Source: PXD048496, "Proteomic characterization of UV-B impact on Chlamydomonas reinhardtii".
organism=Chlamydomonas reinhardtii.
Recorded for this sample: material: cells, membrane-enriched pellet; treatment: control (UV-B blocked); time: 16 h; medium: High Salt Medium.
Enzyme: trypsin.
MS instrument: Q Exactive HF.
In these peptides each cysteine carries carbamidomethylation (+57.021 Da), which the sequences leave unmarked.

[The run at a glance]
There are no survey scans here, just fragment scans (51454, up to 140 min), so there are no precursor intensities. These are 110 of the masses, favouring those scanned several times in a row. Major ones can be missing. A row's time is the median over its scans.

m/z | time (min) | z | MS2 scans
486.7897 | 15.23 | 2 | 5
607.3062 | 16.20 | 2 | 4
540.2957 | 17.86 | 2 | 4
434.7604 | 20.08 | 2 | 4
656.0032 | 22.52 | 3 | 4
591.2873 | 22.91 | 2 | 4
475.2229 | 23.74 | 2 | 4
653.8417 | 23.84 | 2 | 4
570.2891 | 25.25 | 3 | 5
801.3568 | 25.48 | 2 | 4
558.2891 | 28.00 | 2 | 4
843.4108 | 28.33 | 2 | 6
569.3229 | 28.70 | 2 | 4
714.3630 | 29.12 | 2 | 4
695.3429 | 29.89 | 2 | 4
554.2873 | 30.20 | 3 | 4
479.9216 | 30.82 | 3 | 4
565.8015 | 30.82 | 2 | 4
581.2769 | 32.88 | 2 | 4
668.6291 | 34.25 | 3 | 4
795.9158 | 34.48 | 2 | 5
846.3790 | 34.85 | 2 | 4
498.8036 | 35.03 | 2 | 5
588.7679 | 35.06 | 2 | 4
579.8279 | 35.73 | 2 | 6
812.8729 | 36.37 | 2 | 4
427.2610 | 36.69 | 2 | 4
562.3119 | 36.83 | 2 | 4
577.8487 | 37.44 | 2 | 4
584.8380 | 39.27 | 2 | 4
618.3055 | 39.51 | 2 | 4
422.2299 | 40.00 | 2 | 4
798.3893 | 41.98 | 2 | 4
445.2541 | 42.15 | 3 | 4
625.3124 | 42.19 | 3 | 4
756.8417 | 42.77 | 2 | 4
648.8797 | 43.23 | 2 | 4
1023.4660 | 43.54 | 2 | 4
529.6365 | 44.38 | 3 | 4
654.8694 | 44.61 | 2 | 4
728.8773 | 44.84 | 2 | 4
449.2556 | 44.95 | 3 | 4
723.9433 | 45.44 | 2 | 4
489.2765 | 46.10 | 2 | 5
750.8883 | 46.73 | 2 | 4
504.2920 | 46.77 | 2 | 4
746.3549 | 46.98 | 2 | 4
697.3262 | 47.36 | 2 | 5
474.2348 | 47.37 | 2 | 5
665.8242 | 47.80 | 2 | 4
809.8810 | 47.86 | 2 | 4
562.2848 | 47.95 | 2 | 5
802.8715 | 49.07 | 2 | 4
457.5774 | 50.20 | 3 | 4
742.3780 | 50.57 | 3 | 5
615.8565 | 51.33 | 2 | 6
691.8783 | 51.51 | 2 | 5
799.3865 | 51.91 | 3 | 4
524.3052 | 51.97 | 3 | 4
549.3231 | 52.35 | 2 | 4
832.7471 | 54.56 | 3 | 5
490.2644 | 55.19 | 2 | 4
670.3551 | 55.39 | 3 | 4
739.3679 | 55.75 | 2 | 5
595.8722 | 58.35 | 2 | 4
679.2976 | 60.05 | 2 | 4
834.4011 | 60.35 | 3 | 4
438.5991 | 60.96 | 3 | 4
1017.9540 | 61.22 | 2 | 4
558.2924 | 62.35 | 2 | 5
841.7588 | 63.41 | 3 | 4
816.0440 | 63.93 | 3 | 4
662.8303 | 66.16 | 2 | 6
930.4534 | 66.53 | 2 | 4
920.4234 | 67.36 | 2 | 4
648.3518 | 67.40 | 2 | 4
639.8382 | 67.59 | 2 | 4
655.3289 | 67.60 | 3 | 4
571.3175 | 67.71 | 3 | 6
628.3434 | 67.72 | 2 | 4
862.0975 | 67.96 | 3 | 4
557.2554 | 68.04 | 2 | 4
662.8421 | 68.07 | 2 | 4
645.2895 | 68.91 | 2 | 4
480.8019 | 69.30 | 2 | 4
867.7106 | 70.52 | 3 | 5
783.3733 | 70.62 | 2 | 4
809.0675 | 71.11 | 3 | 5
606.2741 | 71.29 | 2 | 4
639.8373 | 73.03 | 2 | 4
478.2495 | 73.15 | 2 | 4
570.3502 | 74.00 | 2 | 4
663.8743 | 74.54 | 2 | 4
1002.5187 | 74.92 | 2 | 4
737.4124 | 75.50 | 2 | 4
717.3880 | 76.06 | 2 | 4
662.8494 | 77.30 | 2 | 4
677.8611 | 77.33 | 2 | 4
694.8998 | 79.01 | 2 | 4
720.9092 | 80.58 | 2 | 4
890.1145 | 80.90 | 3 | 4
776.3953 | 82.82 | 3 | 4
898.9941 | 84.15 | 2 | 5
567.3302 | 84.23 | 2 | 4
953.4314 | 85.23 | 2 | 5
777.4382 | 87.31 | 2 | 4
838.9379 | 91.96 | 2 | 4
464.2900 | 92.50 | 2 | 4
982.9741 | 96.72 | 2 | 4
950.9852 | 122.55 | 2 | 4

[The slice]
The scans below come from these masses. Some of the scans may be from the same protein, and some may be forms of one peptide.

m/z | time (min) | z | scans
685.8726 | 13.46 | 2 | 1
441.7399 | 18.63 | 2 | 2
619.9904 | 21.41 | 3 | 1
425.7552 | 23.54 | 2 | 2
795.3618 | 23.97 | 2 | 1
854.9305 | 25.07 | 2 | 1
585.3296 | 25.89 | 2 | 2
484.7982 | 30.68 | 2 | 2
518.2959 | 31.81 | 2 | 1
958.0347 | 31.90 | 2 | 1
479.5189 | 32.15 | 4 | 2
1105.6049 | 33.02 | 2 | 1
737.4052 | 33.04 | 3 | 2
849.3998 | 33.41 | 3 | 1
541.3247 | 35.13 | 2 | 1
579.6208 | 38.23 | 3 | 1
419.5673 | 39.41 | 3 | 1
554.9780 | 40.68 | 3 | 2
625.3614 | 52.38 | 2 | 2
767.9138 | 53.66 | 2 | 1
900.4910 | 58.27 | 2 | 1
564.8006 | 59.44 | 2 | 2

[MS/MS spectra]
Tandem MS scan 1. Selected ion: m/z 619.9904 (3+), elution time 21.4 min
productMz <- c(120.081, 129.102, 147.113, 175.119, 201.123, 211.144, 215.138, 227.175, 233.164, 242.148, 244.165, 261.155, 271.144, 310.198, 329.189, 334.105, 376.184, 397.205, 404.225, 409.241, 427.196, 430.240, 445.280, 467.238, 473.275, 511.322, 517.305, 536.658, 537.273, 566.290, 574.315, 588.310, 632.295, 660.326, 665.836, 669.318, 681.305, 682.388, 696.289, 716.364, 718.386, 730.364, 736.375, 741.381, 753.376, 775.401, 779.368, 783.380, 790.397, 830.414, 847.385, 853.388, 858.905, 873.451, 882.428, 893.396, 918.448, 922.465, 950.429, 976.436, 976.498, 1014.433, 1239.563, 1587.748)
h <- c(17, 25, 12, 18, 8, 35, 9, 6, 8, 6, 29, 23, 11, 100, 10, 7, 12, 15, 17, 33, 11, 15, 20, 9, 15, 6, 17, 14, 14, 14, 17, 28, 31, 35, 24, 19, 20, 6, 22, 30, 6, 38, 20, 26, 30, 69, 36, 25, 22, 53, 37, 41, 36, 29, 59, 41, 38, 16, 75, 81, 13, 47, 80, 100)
Best match: (-17.03)-QTIANVTTKQESVVDNK - strong
Protein: a variant or close relative of Small ribosomal subunit protein uS3c (rps3, Q08365)
Fragment assignments:
147.113	y(1) +K
261.155	y(2) +N
376.184	y(3) +D
574.315	y(5) +VV
790.397	y(7) +ES
918.448	y(8) +Q
397.205	b(4)
129.102	y(1)-H2O
665.836	y(12)-NH3²⁺
Probably mixed in: NFFNQSAPGTR (2+, m/z 619.80): y(1) 175.119, y(4) 430.240, y(6) 588.310, y(7) 716.364, y(8) 830.414

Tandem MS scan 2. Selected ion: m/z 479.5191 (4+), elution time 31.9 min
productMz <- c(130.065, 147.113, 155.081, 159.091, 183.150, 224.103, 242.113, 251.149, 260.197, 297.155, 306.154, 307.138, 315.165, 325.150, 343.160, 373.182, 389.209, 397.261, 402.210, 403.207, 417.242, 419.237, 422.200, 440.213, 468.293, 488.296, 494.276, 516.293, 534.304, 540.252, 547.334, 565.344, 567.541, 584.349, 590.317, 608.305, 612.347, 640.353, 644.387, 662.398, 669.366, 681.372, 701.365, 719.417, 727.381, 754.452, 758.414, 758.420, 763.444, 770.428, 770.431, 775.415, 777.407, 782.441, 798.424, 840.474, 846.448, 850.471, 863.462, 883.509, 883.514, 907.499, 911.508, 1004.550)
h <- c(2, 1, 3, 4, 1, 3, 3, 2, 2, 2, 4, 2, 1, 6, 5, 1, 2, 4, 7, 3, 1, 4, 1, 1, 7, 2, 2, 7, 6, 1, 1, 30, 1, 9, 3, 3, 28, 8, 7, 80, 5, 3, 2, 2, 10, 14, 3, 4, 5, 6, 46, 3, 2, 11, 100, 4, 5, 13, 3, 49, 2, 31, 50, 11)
Best match: ASSRPLWLPGSTPPAHLK - very strong
Protein: Chlorophyll a-b binding protein, chloroplastic (LhcI-5, Q75VY6)
Fragment assignments:
147.113	y(1) +K
260.197	y(2) +L
468.293	y(4) +AH
565.344	y(5) +P
662.398	y(6) +P
763.444	y(7) +T
850.471	y(8) +S
907.499	y(9) +G
1004.550	y(10) +P
402.210	b(4)
612.347	b(6) +PL
798.424	b(7) +W
911.508	b(8) +L
590.317	b(17)³⁺
584.349	a(6)
770.428	a(7)
883.514	a(8)
155.081	int(PG)
224.103	int(PGS-H2O)
242.113	int(PGS)
251.149	int(HL)
306.154	int(PAH)
343.160	int(PGST)
403.207	int(PPAH)
419.237	int(PAHL)
440.213	int(PGSTP)
516.293	int(PPAHL)
159.091	imm W

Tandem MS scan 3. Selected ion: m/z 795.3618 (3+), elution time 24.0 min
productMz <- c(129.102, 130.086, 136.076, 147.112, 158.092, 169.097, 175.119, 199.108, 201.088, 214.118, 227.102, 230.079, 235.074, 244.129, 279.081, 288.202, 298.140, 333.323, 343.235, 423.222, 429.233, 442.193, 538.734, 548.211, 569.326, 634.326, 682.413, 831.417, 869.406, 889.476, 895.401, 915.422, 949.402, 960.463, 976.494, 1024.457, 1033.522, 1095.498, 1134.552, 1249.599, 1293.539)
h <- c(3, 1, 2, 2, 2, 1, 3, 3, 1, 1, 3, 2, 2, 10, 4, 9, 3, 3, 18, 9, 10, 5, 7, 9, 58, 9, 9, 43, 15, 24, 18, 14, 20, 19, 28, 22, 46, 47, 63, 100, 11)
Best match: NASM(+15.99)QVSDNLNVAEGENSTM(+15.99)LK - weak
Protein: Small ribosomal subunit protein uS3c (rps3, Q08365), if the peptide is right
Fragment assignments:
147.112	y(1) +K
1024.457	y(9)
1095.498	y(10) +A
869.406	y(16)²⁺
548.211	b(5)
129.102	y(1)-H2O
130.086	y(1)-NH3
343.235	y(3)-CH4SO
831.417	y(8)-CH4SO
960.463	y(9)-CH4SO
158.092	a(2)

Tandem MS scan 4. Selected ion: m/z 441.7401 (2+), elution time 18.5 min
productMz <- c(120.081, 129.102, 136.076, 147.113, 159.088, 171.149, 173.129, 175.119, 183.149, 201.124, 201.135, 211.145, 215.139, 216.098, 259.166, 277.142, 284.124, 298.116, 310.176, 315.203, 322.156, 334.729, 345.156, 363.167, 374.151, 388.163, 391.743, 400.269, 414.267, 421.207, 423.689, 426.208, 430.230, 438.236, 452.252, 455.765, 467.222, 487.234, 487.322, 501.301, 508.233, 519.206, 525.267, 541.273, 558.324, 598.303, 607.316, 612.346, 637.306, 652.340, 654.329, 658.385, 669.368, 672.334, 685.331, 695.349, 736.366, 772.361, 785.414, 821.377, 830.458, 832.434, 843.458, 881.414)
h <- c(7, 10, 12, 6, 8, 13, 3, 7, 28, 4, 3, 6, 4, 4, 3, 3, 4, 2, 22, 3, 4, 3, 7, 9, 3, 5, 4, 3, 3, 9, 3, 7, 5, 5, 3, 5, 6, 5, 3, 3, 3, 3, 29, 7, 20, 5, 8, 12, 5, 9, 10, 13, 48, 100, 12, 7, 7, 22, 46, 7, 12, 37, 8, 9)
Best match: PIFSQYK - very strong
Protein: Chlorophyll a-b binding protein, chloroplastic (LhcI-5, Q75VY6)
Fragment assignments:
147.113	y(1) +K
310.176	y(2) +Y
438.236	y(3) +Q
525.267	y(4) +S
672.334	y(5) +F
785.414	y(6) +I
211.145	b(2) +PI
736.366	b(6)
129.102	y(1)-H2O
421.207	y(3)-NH3
654.329	y(5)-H2O
183.149	a(2)
216.098	int(SQ)
345.156	int(FSQ-H2O)
363.167	int(FSQ)
120.081	imm F
136.076	imm Y

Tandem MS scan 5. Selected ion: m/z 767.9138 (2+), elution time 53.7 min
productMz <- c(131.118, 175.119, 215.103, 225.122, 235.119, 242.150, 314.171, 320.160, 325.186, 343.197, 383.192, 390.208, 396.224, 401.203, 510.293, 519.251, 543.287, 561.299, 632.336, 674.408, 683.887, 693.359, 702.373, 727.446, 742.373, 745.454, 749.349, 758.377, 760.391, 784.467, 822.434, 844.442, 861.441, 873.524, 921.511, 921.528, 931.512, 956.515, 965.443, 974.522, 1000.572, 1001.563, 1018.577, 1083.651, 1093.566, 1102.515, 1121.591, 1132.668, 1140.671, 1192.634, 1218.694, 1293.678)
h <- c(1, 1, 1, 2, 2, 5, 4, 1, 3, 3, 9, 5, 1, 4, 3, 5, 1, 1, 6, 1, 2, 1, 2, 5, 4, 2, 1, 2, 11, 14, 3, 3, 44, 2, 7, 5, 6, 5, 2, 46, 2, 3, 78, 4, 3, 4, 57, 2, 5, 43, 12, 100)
Best match: LQTAFLTQIESQR - very strong
Protein: Small ribosomal subunit protein uS3c (rps3, Q08365)
Fragment assignments:
175.119	y(1) +R
390.208	y(3) +SQ
519.251	y(4) +E
632.336	y(5) +I
760.391	y(6) +Q
861.441	y(7) +T
974.522	y(8) +L
1121.591	y(9) +F
1192.634	y(10) +A
1293.678	y(11) +T
242.150	b(2) +LQ
343.197	b(3) +T
561.299	b(5) +AF
956.515	y(8)-H2O
702.373	y(12)-H2O²⁺
225.122	b(2)-NH3
325.186	b(3)-H2O
396.224	b(4)-H2O
543.287	b(5)-H2O
320.160	int(TAF)

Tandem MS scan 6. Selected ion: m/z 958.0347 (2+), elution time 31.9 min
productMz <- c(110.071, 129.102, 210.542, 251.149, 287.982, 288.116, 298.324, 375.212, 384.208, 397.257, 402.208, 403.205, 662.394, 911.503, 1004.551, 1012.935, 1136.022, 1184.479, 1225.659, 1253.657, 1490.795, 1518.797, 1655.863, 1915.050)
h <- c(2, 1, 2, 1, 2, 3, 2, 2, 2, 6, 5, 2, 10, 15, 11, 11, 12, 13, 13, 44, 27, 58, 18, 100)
Same neutral mass as scan 2, at another charge and at about the same time. Recurring here: that scan's b(4), b(8), y(6) and y(10).
Best match: ASSRPLWLPGSTPPAHLK - strong
Protein: Chlorophyll a-b binding protein, chloroplastic (LhcI-5, Q75VY6)
Fragment assignments:
397.257	y(3) +HLK
662.394	y(6) +PPA
1004.551	y(10)
402.208	b(4)
911.503	b(8)
1253.657	b(12)
1518.797	b(15) +PPA
1655.863	b(16) +H
129.102	y(1)-H2O
1225.659	a(12)
1915.050	p
251.149	int(HL)
403.205	int(PPAH)
110.071	imm H

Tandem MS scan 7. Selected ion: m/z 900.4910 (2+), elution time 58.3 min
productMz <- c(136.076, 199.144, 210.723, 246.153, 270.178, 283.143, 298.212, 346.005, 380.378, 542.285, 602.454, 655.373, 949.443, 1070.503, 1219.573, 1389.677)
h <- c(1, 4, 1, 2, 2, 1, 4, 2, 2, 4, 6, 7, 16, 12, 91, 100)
Best match: VVVLGLGNVNNAQEFAR - strong
Protein: Uncharacterized protein (CHLRE_17g697050v5, A8IQW5)
Fragment assignments:
246.153	y(2) +AR
949.443	y(8)
1219.573	y(11) +GNV
1389.677	y(13) +GL
199.144	b(2) +VV
298.212	b(3) +V
270.178	int(VLG)

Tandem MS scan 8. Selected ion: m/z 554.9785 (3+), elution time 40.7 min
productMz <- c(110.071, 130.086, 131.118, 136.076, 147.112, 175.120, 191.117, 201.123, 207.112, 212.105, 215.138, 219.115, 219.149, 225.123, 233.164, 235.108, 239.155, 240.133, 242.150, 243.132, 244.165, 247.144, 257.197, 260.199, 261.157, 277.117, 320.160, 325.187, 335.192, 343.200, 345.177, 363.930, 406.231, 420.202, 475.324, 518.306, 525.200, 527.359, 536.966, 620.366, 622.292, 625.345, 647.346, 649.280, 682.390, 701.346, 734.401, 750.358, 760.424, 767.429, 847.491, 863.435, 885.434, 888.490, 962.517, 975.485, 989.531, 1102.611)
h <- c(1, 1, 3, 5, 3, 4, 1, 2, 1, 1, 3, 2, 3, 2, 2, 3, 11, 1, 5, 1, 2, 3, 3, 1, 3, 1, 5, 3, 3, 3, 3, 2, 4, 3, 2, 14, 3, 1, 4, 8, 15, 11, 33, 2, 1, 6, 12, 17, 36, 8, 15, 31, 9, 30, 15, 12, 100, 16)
Relative to scan 5, the neutral mass is about 128.10 Da heavier. Shared peaks include scan 5's b(2) and b(3). Shifted by that mass: that scan's y(3) to 518.306 (y(4) here), y(4) to 647.346 (y(5) here), y(5) to 760.424 (y(6) here), y(6) to 888.490 (y(7) here), y(7) to 989.531 (y(8) here).
Best match: LQTAFLTQIESQRK - very strong
Protein: Small ribosomal subunit protein uS3c (rps3, Q08365)
Fragment assignments:
147.112	y(1) +K
518.306	y(4) +SQR
647.346	y(5) +E
760.424	y(6) +I
888.490	y(7) +Q
989.531	y(8) +T
1102.611	y(9) +L
625.345	y(10)²⁺ +F
242.150	b(2) +LQ
343.200	b(3) +T
130.086	y(1)-NH3
225.123	b(2)-NH3
325.187	b(3)-H2O
215.138	int(LT)
233.164	int(FL-CO)
243.132	int(IE)
261.157	int(FL)
320.160	int(TAF)

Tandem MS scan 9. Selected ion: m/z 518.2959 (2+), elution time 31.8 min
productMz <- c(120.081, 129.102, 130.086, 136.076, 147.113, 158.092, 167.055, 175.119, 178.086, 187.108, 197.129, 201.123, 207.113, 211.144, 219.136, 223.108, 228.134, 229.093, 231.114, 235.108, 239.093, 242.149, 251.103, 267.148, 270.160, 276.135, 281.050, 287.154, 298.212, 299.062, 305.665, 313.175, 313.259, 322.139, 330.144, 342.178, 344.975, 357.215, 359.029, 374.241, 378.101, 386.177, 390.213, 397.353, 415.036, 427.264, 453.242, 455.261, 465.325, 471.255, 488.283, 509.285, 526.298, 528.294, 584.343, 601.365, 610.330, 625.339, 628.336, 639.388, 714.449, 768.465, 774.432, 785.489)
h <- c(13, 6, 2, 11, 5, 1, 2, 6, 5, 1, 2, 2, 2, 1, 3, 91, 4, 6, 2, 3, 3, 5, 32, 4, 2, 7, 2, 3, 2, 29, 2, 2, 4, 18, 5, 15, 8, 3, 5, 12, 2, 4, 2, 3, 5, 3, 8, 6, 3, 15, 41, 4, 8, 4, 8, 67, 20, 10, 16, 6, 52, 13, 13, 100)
Best match: SYALINNLK - very strong
Protein: Small ribosomal subunit protein uS3c (rps3, Q08365)
Fragment assignments:
147.113	y(1) +K
374.241	y(3) +NL
488.283	y(4) +N
601.365	y(5) +I
714.449	y(6) +L
785.489	y(7) +A
251.103	b(2) +SY
322.139	b(3) +A
129.102	y(1)-H2O
130.086	y(1)-NH3
357.215	y(3)-NH3
471.255	y(4)-NH3
584.343	y(5)-NH3
768.465	y(7)-NH3
223.108	a(2)
509.285	p-H2O²⁺
207.113	int(YA-CO)
228.134	int(IN)
229.093	int(NN)
235.108	int(YA)
298.212	int(ALI)
342.178	int(INN)
455.261	int(LINN)
136.076	imm Y

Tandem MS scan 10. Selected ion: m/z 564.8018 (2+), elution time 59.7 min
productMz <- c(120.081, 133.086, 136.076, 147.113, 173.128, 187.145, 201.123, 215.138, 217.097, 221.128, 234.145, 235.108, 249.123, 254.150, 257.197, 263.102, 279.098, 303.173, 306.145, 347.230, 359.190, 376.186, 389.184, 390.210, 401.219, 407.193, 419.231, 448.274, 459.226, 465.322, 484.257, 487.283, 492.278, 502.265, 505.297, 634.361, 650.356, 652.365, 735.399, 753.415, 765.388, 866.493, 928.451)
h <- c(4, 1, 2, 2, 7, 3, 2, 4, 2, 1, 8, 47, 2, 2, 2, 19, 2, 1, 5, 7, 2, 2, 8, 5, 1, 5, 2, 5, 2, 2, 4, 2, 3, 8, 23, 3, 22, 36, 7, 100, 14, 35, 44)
Best match: DFITFGTLSK - very strong
Protein: Small ribosomal subunit protein uS3c (rps3, Q08365)
Fragment assignments:
147.113	y(1) +K
234.145	y(2) +S
347.230	y(3) +L
448.274	y(4) +T
505.297	y(5) +G
652.365	y(6) +F
753.415	y(7) +T
866.493	y(8) +I
263.102	b(2) +DF
376.186	b(3) +I
487.283	y(5)-H2O
634.361	y(6)-H2O
735.399	y(7)-H2O
459.226	b(4)-H2O
235.108	a(2)
187.145	int(IT-CO)
215.138	int(IT)
221.128	int(TF-CO)
249.123	int(TF)
306.145	int(TFG)
359.190	int(GTLS)
407.193	int(TFGT)
419.231	int(ITFG)
120.081	imm F
Probably mixed in: SIYDFLSQR (2+, m/z 564.79): b(2) 201.123, y(3) 390.210, y(5) 650.356, y(6) 765.388, y(7) 928.451

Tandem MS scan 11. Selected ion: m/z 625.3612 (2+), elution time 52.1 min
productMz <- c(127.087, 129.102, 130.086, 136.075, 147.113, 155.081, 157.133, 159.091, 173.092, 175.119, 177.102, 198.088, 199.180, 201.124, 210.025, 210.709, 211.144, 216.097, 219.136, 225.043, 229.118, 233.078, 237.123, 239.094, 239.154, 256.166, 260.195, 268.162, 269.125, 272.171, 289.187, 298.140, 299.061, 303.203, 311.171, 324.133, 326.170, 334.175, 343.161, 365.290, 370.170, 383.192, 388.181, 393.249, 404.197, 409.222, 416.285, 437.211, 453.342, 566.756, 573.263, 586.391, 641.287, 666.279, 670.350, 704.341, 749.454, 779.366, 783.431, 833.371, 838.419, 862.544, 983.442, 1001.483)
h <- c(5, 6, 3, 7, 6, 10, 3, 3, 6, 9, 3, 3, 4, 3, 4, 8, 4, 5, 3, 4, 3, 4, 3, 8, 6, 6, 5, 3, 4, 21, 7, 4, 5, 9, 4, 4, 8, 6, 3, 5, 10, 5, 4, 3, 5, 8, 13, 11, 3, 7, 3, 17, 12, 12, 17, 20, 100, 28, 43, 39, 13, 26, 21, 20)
Best match: TANTIYGIIGVK - very strong
Protein: Small ribosomal subunit protein uS3c (rps3, Q08365)
Fragment assignments:
147.113	y(1) +K
303.203	y(3) +GV
416.285	y(4) +I
586.391	y(6) +GI
749.454	y(7) +Y
862.544	y(8) +I
173.092	b(2) +TA
388.181	b(4) +NT
129.102	y(1)-H2O
130.086	y(1)-NH3
155.081	b(2)-H2O
269.125	b(3)-H2O
370.170	b(4)-H2O
334.175	int(IYG)
136.075	imm Y

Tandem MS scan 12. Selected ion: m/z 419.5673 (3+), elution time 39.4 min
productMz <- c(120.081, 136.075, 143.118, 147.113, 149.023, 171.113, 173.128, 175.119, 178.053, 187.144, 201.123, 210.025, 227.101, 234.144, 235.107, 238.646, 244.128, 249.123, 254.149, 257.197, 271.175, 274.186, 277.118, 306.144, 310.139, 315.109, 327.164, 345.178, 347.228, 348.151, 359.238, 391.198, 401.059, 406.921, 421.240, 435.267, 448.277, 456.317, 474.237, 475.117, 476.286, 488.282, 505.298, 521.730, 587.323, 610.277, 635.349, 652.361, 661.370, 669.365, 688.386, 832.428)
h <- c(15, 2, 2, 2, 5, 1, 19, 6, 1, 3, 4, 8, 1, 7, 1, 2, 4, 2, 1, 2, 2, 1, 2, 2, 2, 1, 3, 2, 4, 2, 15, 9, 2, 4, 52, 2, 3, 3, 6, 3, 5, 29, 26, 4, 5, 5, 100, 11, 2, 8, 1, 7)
Against scan 10, this peptide measures about 128.09 Da heavier. The peaks in common include scan 10's y(1), y(2), y(3), y(4), y(5) and y(6). Shifted by that mass: that scan's b(2) to 391.198 (b(3) here).
Best match: KDFITFGTLSK - very strong
Protein: Small ribosomal subunit protein uS3c (rps3, Q08365)
Fragment assignments:
147.113	y(1) +K
234.144	y(2) +S
347.228	y(3) +L
448.277	y(4) +T
505.298	y(5) +G
652.361	y(6) +F
244.128	b(2) +KD
391.198	b(3) +F
227.101	b(2)-NH3
587.323	b(5)-H2O
173.128	int(LS-CO)
201.123	int(LS)
249.123	int(TF)
306.144	int(TFG)
120.081	imm F

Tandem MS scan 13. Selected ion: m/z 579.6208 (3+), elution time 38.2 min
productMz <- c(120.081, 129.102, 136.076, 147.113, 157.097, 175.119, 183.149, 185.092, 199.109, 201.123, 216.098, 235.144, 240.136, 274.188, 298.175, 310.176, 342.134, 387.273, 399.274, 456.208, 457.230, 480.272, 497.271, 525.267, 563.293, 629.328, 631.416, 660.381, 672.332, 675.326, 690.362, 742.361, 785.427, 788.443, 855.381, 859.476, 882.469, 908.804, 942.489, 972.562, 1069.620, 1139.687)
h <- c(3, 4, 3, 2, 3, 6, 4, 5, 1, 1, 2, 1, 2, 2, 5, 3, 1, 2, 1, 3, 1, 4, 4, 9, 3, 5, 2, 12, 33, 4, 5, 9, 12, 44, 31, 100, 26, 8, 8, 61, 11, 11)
Relative to scan 4, this peptide measures about 854.37 Da heavier. Recurring here: scan 4's y(1), y(2), y(4), y(5) and y(6).
Best match: (+27.99)-KPGSVDQDPIFSQYK - strong
Protein: Chlorophyll a-b binding protein, chloroplastic (LhcI-5, Q75VY6)
Fragment assignments:
147.113	y(1) +K
310.176	y(2) +Y
525.267	y(4) +SQ
672.332	y(5) +F
785.427	y(6) +I
882.469	y(7) +P
742.361	y(13)²⁺
157.097	b(1) +(+27.99)-K
497.271	b(5)
855.381	b(8) +DQD
240.136	b(5)-H2O²⁺
129.102	a(1)
456.208	int(PGSVD)
120.081	imm F
136.076	imm Y

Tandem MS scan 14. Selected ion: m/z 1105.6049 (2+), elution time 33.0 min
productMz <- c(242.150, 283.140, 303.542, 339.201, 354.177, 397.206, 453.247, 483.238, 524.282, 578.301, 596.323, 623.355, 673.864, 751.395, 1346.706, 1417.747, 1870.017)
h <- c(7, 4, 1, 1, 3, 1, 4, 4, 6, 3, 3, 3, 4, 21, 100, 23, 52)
Best match: AAVVPGQAVAPPCKIPASVSYK - strong
Protein: Chlorophyll a-b binding protein, chloroplastic (LhcI-5, Q75VY6)
Fragment assignments:
397.206	y(3) +SYK
751.395	y(7)
1417.747	y(13)
242.150	b(3) +AAV
623.355	b(7)
1346.706	b(14)
673.864	b(14)²⁺
283.140	int(PGQ)
339.201	int(AVAP)
354.177	int(PGQA)
453.247	int(PGQAV)
483.238	int(PPCK)
524.282	int(PGQAVA)
596.323	int(PPCKI)

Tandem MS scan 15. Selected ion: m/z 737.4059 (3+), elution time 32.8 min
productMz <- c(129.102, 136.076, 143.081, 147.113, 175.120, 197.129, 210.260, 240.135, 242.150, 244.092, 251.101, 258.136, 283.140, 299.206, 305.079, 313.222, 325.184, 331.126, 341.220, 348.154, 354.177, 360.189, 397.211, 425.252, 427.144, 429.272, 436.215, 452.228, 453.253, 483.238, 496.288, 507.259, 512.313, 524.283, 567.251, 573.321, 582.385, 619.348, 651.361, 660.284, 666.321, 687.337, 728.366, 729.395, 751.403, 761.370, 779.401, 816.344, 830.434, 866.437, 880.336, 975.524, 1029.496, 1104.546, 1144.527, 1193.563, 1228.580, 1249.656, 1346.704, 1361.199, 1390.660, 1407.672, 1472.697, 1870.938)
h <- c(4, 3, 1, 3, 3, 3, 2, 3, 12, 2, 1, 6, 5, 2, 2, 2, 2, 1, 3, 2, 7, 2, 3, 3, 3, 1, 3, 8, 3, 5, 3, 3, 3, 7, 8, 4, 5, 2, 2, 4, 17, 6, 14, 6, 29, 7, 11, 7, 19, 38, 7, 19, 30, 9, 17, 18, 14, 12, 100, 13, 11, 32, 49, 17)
The same neutral mass as scan 14, at another charge and at about the same time. The peaks in common include scan 14's b(3), b(14), y(3) and y(7).
Best match: AAVVPGQAVAPPCKIPASVSYK - strong
Protein: Chlorophyll a-b binding protein, chloroplastic (LhcI-5, Q75VY6)
Fragment assignments:
147.113	y(1) +K
397.211	y(3) +SY
751.403	y(7)
1249.656	y(11)
143.081	b(2) +AA
242.150	b(3) +V
341.220	b(4) +V
1346.704	b(14)
129.102	y(1)-H2O
313.222	a(4)
283.140	int(PGQ)
354.177	int(PGQA)
483.238	int(PPCK)
524.283	int(PGQAVA)
136.076	imm Y

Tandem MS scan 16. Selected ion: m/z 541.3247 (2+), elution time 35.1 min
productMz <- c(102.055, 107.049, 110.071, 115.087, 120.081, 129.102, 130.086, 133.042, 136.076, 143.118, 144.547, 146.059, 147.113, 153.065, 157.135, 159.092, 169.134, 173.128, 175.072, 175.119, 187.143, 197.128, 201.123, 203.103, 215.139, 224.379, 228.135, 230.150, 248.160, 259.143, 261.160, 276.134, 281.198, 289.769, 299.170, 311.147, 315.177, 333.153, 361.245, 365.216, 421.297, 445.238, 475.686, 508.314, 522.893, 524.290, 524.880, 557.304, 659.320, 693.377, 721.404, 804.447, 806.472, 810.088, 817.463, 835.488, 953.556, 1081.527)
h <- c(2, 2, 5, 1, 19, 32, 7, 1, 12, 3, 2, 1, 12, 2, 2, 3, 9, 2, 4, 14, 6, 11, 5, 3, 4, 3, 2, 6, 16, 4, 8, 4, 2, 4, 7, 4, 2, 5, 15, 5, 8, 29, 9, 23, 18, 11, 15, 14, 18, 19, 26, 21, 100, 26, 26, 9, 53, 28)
Best match: KFANLFLTK - very strong
Protein: Small ribosomal subunit protein uS3c (rps3, Q08365)
Fragment assignments:
147.113	y(1) +K
248.160	y(2) +T
361.245	y(3) +L
508.314	y(4) +F
806.472	y(7) +ANL
953.556	y(8) +F
721.404	b(6)
129.102	y(1)-H2O
130.086	y(1)-NH3
230.150	y(2)-H2O
259.143	b(2)-NH3
557.304	b(5)-NH3
817.463	b(7)-NH3
187.143	int(LT-CO)
197.128	int(LT-H2O)
215.139	int(LT)
228.135	int(NL)
261.160	int(LF)
299.170	int(ANL)
120.081	imm F

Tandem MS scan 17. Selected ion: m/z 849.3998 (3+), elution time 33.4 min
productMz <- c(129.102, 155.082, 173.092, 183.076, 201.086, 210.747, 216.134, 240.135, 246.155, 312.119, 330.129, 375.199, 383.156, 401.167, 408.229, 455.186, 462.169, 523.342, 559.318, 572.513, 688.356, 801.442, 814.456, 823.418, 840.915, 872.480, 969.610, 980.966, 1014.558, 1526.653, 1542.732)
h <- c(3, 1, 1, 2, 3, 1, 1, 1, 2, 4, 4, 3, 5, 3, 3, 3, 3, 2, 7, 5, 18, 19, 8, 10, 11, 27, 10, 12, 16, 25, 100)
Best match: EAEAEASTSKPSGDGDAAALEALEAR - strong
Protein: Uncharacterized protein (CHLRE_02g105650v5, A0A2K3E2M0)
Fragment assignments:
246.155	y(2) +AR
375.199	y(3) +E
559.318	y(5) +AL
688.356	y(6) +E
801.442	y(7) +L
872.480	y(8) +A
1014.558	y(10) +AA
1542.732	y(16)
201.086	b(2) +EA
330.129	b(3) +E
401.167	b(4) +A
183.076	b(2)-H2O
312.119	b(3)-H2O
383.156	b(4)-H2O
173.092	a(2)
216.134	int(SK)

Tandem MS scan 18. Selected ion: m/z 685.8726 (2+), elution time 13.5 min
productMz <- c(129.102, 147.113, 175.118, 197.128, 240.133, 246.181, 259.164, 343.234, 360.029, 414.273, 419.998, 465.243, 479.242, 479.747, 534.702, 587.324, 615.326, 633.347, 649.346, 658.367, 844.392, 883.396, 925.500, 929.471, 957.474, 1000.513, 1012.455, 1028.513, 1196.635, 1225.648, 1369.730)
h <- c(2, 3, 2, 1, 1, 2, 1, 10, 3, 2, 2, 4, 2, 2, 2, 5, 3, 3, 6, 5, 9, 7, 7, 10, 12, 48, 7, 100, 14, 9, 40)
Best match: SGSNLRDNLAPVK - very strong
Protein: Small ribosomal subunit protein uS3c (rps3, Q08365)
Fragment assignments:
147.113	y(1) +K
246.181	y(2) +V
343.234	y(3) +P
414.273	y(4) +A
615.326	b(6)
844.392	b(8) +DN
957.474	b(9) +L
479.242	b(9)²⁺
1028.513	b(10) +A
129.102	y(1)-H2O
633.347	y(12)-H2O²⁺
587.324	a(6)
1000.513	a(10)
197.128	int(PV)

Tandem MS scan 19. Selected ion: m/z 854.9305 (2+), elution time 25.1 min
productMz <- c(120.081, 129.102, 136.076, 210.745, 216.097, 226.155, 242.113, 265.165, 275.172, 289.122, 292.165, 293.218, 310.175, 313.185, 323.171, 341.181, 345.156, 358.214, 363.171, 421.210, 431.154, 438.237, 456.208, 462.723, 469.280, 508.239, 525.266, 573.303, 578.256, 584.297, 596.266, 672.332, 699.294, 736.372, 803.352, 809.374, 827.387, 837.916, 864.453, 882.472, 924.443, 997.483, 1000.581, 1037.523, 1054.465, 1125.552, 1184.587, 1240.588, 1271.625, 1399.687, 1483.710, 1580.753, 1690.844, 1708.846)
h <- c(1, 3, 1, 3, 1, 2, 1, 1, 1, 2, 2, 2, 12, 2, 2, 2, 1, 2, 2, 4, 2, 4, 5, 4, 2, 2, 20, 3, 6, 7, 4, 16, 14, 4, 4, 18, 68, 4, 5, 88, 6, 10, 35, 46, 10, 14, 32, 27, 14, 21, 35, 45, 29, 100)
Compared with scan 13, this peptide measures about 27.99 Da lighter. Shared peaks include scan 13's y(2), y(4), y(5) and y(7). Moved by the same mass: scan 13's b(5) to 469.280, b(8) to 827.387.
Best match: KPGSVDQDPIFSQYK - very strong
Protein: Chlorophyll a-b binding protein, chloroplastic (LhcI-5, Q75VY6)
Fragment assignments:
310.175	y(2) +YK
438.237	y(3) +Q
525.266	y(4) +S
672.332	y(5) +F
882.472	y(7) +PI
997.483	y(8) +D
1125.552	y(9) +Q
1240.588	y(10) +D
1483.710	y(13) +GSV
1580.753	y(14) +P
226.155	b(2) +KP
469.280	b(5) +GSV
584.297	b(6) +D
827.387	b(8) +QD
924.443	b(9) +P
462.723	b(9)²⁺
1037.523	b(10) +I
1184.587	b(11) +F
1271.625	b(12) +S
1399.687	b(13) +Q
129.102	y(1)-H2O
292.165	y(2)-H2O
421.210	y(3)-NH3
508.239	y(4)-NH3
864.453	y(7)-H2O
265.165	b(3)-H2O
809.374	b(8)-H2O
1708.846	p
216.097	int(SQ)
242.113	int(PGS)
341.181	int(PGSV)
358.214	int(PIF)
456.208	int(PGSVD)
573.303	int(PIFSQ)
120.081	imm F
136.076	imm Y

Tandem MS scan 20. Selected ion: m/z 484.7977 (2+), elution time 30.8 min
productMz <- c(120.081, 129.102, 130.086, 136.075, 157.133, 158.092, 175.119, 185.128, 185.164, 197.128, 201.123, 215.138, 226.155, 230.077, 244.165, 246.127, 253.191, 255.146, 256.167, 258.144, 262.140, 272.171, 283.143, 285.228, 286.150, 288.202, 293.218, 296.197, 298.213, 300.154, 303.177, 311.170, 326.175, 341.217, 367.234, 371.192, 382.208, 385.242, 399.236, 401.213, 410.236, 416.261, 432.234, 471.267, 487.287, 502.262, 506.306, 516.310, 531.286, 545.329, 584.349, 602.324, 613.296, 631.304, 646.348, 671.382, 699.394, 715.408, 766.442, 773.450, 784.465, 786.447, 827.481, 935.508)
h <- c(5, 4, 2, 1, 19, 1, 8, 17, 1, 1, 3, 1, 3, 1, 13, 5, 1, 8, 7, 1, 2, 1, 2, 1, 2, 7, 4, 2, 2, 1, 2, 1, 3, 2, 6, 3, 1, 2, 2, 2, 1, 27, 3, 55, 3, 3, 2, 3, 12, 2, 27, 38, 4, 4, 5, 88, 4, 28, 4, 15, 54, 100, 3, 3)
Best match: ALLSAPGIAR - weak; or ALLASPGIAR - very weak
The order of two neighbouring residues is in doubt.
Fragment assignments, assuming the first:
175.119	y(1) +R
416.261	y(4) +GIA
584.349	y(6) +AP
671.382	y(7) +S
784.465	y(8) +L
185.128	b(2) +AL
298.213	b(3) +L
385.242	b(4) +S
158.092	y(1)-NH3
399.236	y(4)-NH3
367.234	b(4)-H2O
157.133	a(2)

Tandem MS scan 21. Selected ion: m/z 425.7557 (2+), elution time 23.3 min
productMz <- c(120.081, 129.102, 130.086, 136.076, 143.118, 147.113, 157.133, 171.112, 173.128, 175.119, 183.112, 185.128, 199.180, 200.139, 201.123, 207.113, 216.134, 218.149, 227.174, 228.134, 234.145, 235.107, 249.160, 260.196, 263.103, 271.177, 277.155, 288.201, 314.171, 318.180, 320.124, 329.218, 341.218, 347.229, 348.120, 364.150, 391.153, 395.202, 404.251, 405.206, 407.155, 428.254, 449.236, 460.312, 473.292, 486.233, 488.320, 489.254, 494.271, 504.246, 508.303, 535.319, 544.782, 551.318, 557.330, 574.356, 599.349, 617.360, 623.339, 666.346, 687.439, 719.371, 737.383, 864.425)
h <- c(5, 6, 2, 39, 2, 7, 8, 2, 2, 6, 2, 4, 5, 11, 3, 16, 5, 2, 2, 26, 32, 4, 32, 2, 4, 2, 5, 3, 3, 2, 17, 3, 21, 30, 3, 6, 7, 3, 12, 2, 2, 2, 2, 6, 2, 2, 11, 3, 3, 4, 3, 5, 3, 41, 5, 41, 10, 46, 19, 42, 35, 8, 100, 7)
Best match: YLNIISK - very strong
Protein: Small ribosomal subunit protein uS3c (rps3, Q08365)
Fragment assignments:
147.113	y(1) +K
234.145	y(2) +S
347.229	y(3) +I
460.312	y(4) +I
574.356	y(5) +N
687.439	y(6) +L
277.155	b(2) +YL
617.360	b(5) +NII
129.102	y(1)-H2O
130.086	y(1)-NH3
216.134	y(2)-H2O
329.218	y(3)-H2O
557.330	y(5)-NH3
599.349	b(5)-H2O
249.160	a(2)
341.218	int(LNI)
136.076	imm Y

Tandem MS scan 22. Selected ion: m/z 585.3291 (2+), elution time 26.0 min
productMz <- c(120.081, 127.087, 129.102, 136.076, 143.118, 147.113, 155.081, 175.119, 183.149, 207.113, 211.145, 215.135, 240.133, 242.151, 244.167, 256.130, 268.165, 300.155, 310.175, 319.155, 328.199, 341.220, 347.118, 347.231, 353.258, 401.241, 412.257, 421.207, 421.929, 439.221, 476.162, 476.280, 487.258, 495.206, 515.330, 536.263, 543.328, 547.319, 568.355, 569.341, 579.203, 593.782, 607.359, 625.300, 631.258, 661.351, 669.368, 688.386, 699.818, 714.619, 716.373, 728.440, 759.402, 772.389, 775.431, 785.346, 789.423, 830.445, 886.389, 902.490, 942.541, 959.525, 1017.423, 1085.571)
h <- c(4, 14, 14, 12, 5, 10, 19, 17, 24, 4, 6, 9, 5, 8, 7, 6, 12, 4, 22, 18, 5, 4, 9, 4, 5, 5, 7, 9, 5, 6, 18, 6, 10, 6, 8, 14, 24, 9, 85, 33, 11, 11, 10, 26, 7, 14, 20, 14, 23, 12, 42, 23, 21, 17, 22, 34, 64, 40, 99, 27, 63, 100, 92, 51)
Best match: PLGLGANAESLK - very strong
Protein: Chlorophyll a-b binding protein, chloroplastic (LhcI-5, Q75VY6)
Fragment assignments:
147.113	y(1) +K
347.231	y(3) +SL
476.280	y(4) +E
547.319	y(5) +A
661.351	y(6) +N
789.423	y(8) +GA
902.490	y(9) +L
959.525	y(10) +G
211.145	b(2) +PL
268.165	b(3) +G
129.102	y(1)-H2O
772.389	y(8)-NH3
183.149	a(2)
242.151	int(LGA)
341.220	int(LGLG)

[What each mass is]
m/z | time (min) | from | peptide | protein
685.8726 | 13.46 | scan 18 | SGSNLRDNLAPVK | rps3
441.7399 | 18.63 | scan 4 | PIFSQYK | LhcI-5
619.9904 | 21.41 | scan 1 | (-17.03)-QTIANVTTKQESVVDNK | a variant or close relative of rps3
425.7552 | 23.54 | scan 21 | YLNIISK | rps3
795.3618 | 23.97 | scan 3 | NASM(+15.99)QVSDNLNVAEGENSTM(+15.99)LK (uncertain) | rps3, if the peptide is right
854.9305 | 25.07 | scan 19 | KPGSVDQDPIFSQYK | LhcI-5
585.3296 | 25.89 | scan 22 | PLGLGANAESLK | LhcI-5
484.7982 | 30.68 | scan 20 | ALLSAPGIAR (uncertain) | -
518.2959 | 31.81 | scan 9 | SYALINNLK | rps3
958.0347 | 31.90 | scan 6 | ASSRPLWLPGSTPPAHLK | LhcI-5
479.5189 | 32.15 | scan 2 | ASSRPLWLPGSTPPAHLK | LhcI-5
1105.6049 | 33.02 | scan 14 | AAVVPGQAVAPPCKIPASVSYK | LhcI-5
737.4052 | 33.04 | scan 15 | AAVVPGQAVAPPCKIPASVSYK | LhcI-5
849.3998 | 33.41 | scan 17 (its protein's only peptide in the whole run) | EAEAEASTSKPSGDGDAAALEALEAR | Uncharacterized protein (A0A2K3E2M0) (rests on one peptide)
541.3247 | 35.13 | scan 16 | KFANLFLTK | rps3
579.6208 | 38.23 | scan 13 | (+27.99)-KPGSVDQDPIFSQYK | LhcI-5
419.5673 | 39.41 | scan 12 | KDFITFGTLSK | rps3
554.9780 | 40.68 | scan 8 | LQTAFLTQIESQRK | rps3
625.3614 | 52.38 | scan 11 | TANTIYGIIGVK | rps3
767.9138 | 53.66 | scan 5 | LQTAFLTQIESQR | rps3
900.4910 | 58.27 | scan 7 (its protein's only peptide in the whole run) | VVVLGLGNVNNAQEFAR | Uncharacterized protein (A8IQW5) (rests on one peptide)
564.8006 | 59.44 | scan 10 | DFITFGTLSK | rps3

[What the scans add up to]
- Scans 1, 5, 8, 9, 10, 11, 12, 16, 18 and 21: 10 peptides of Small ribosomal subunit protein uS3c (rps3, Q08365) or of its close relatives. Scan 3 may belong here too.
- Scans 2, 4, 6, 13, 14, 15, 19 and 22: 5 peptides of Chlorophyll a-b binding protein, chloroplastic (LhcI-5, Q75VY6). These scans cover residues 26-43, 54-65, 134-148 and 221-242 of its 257 residues.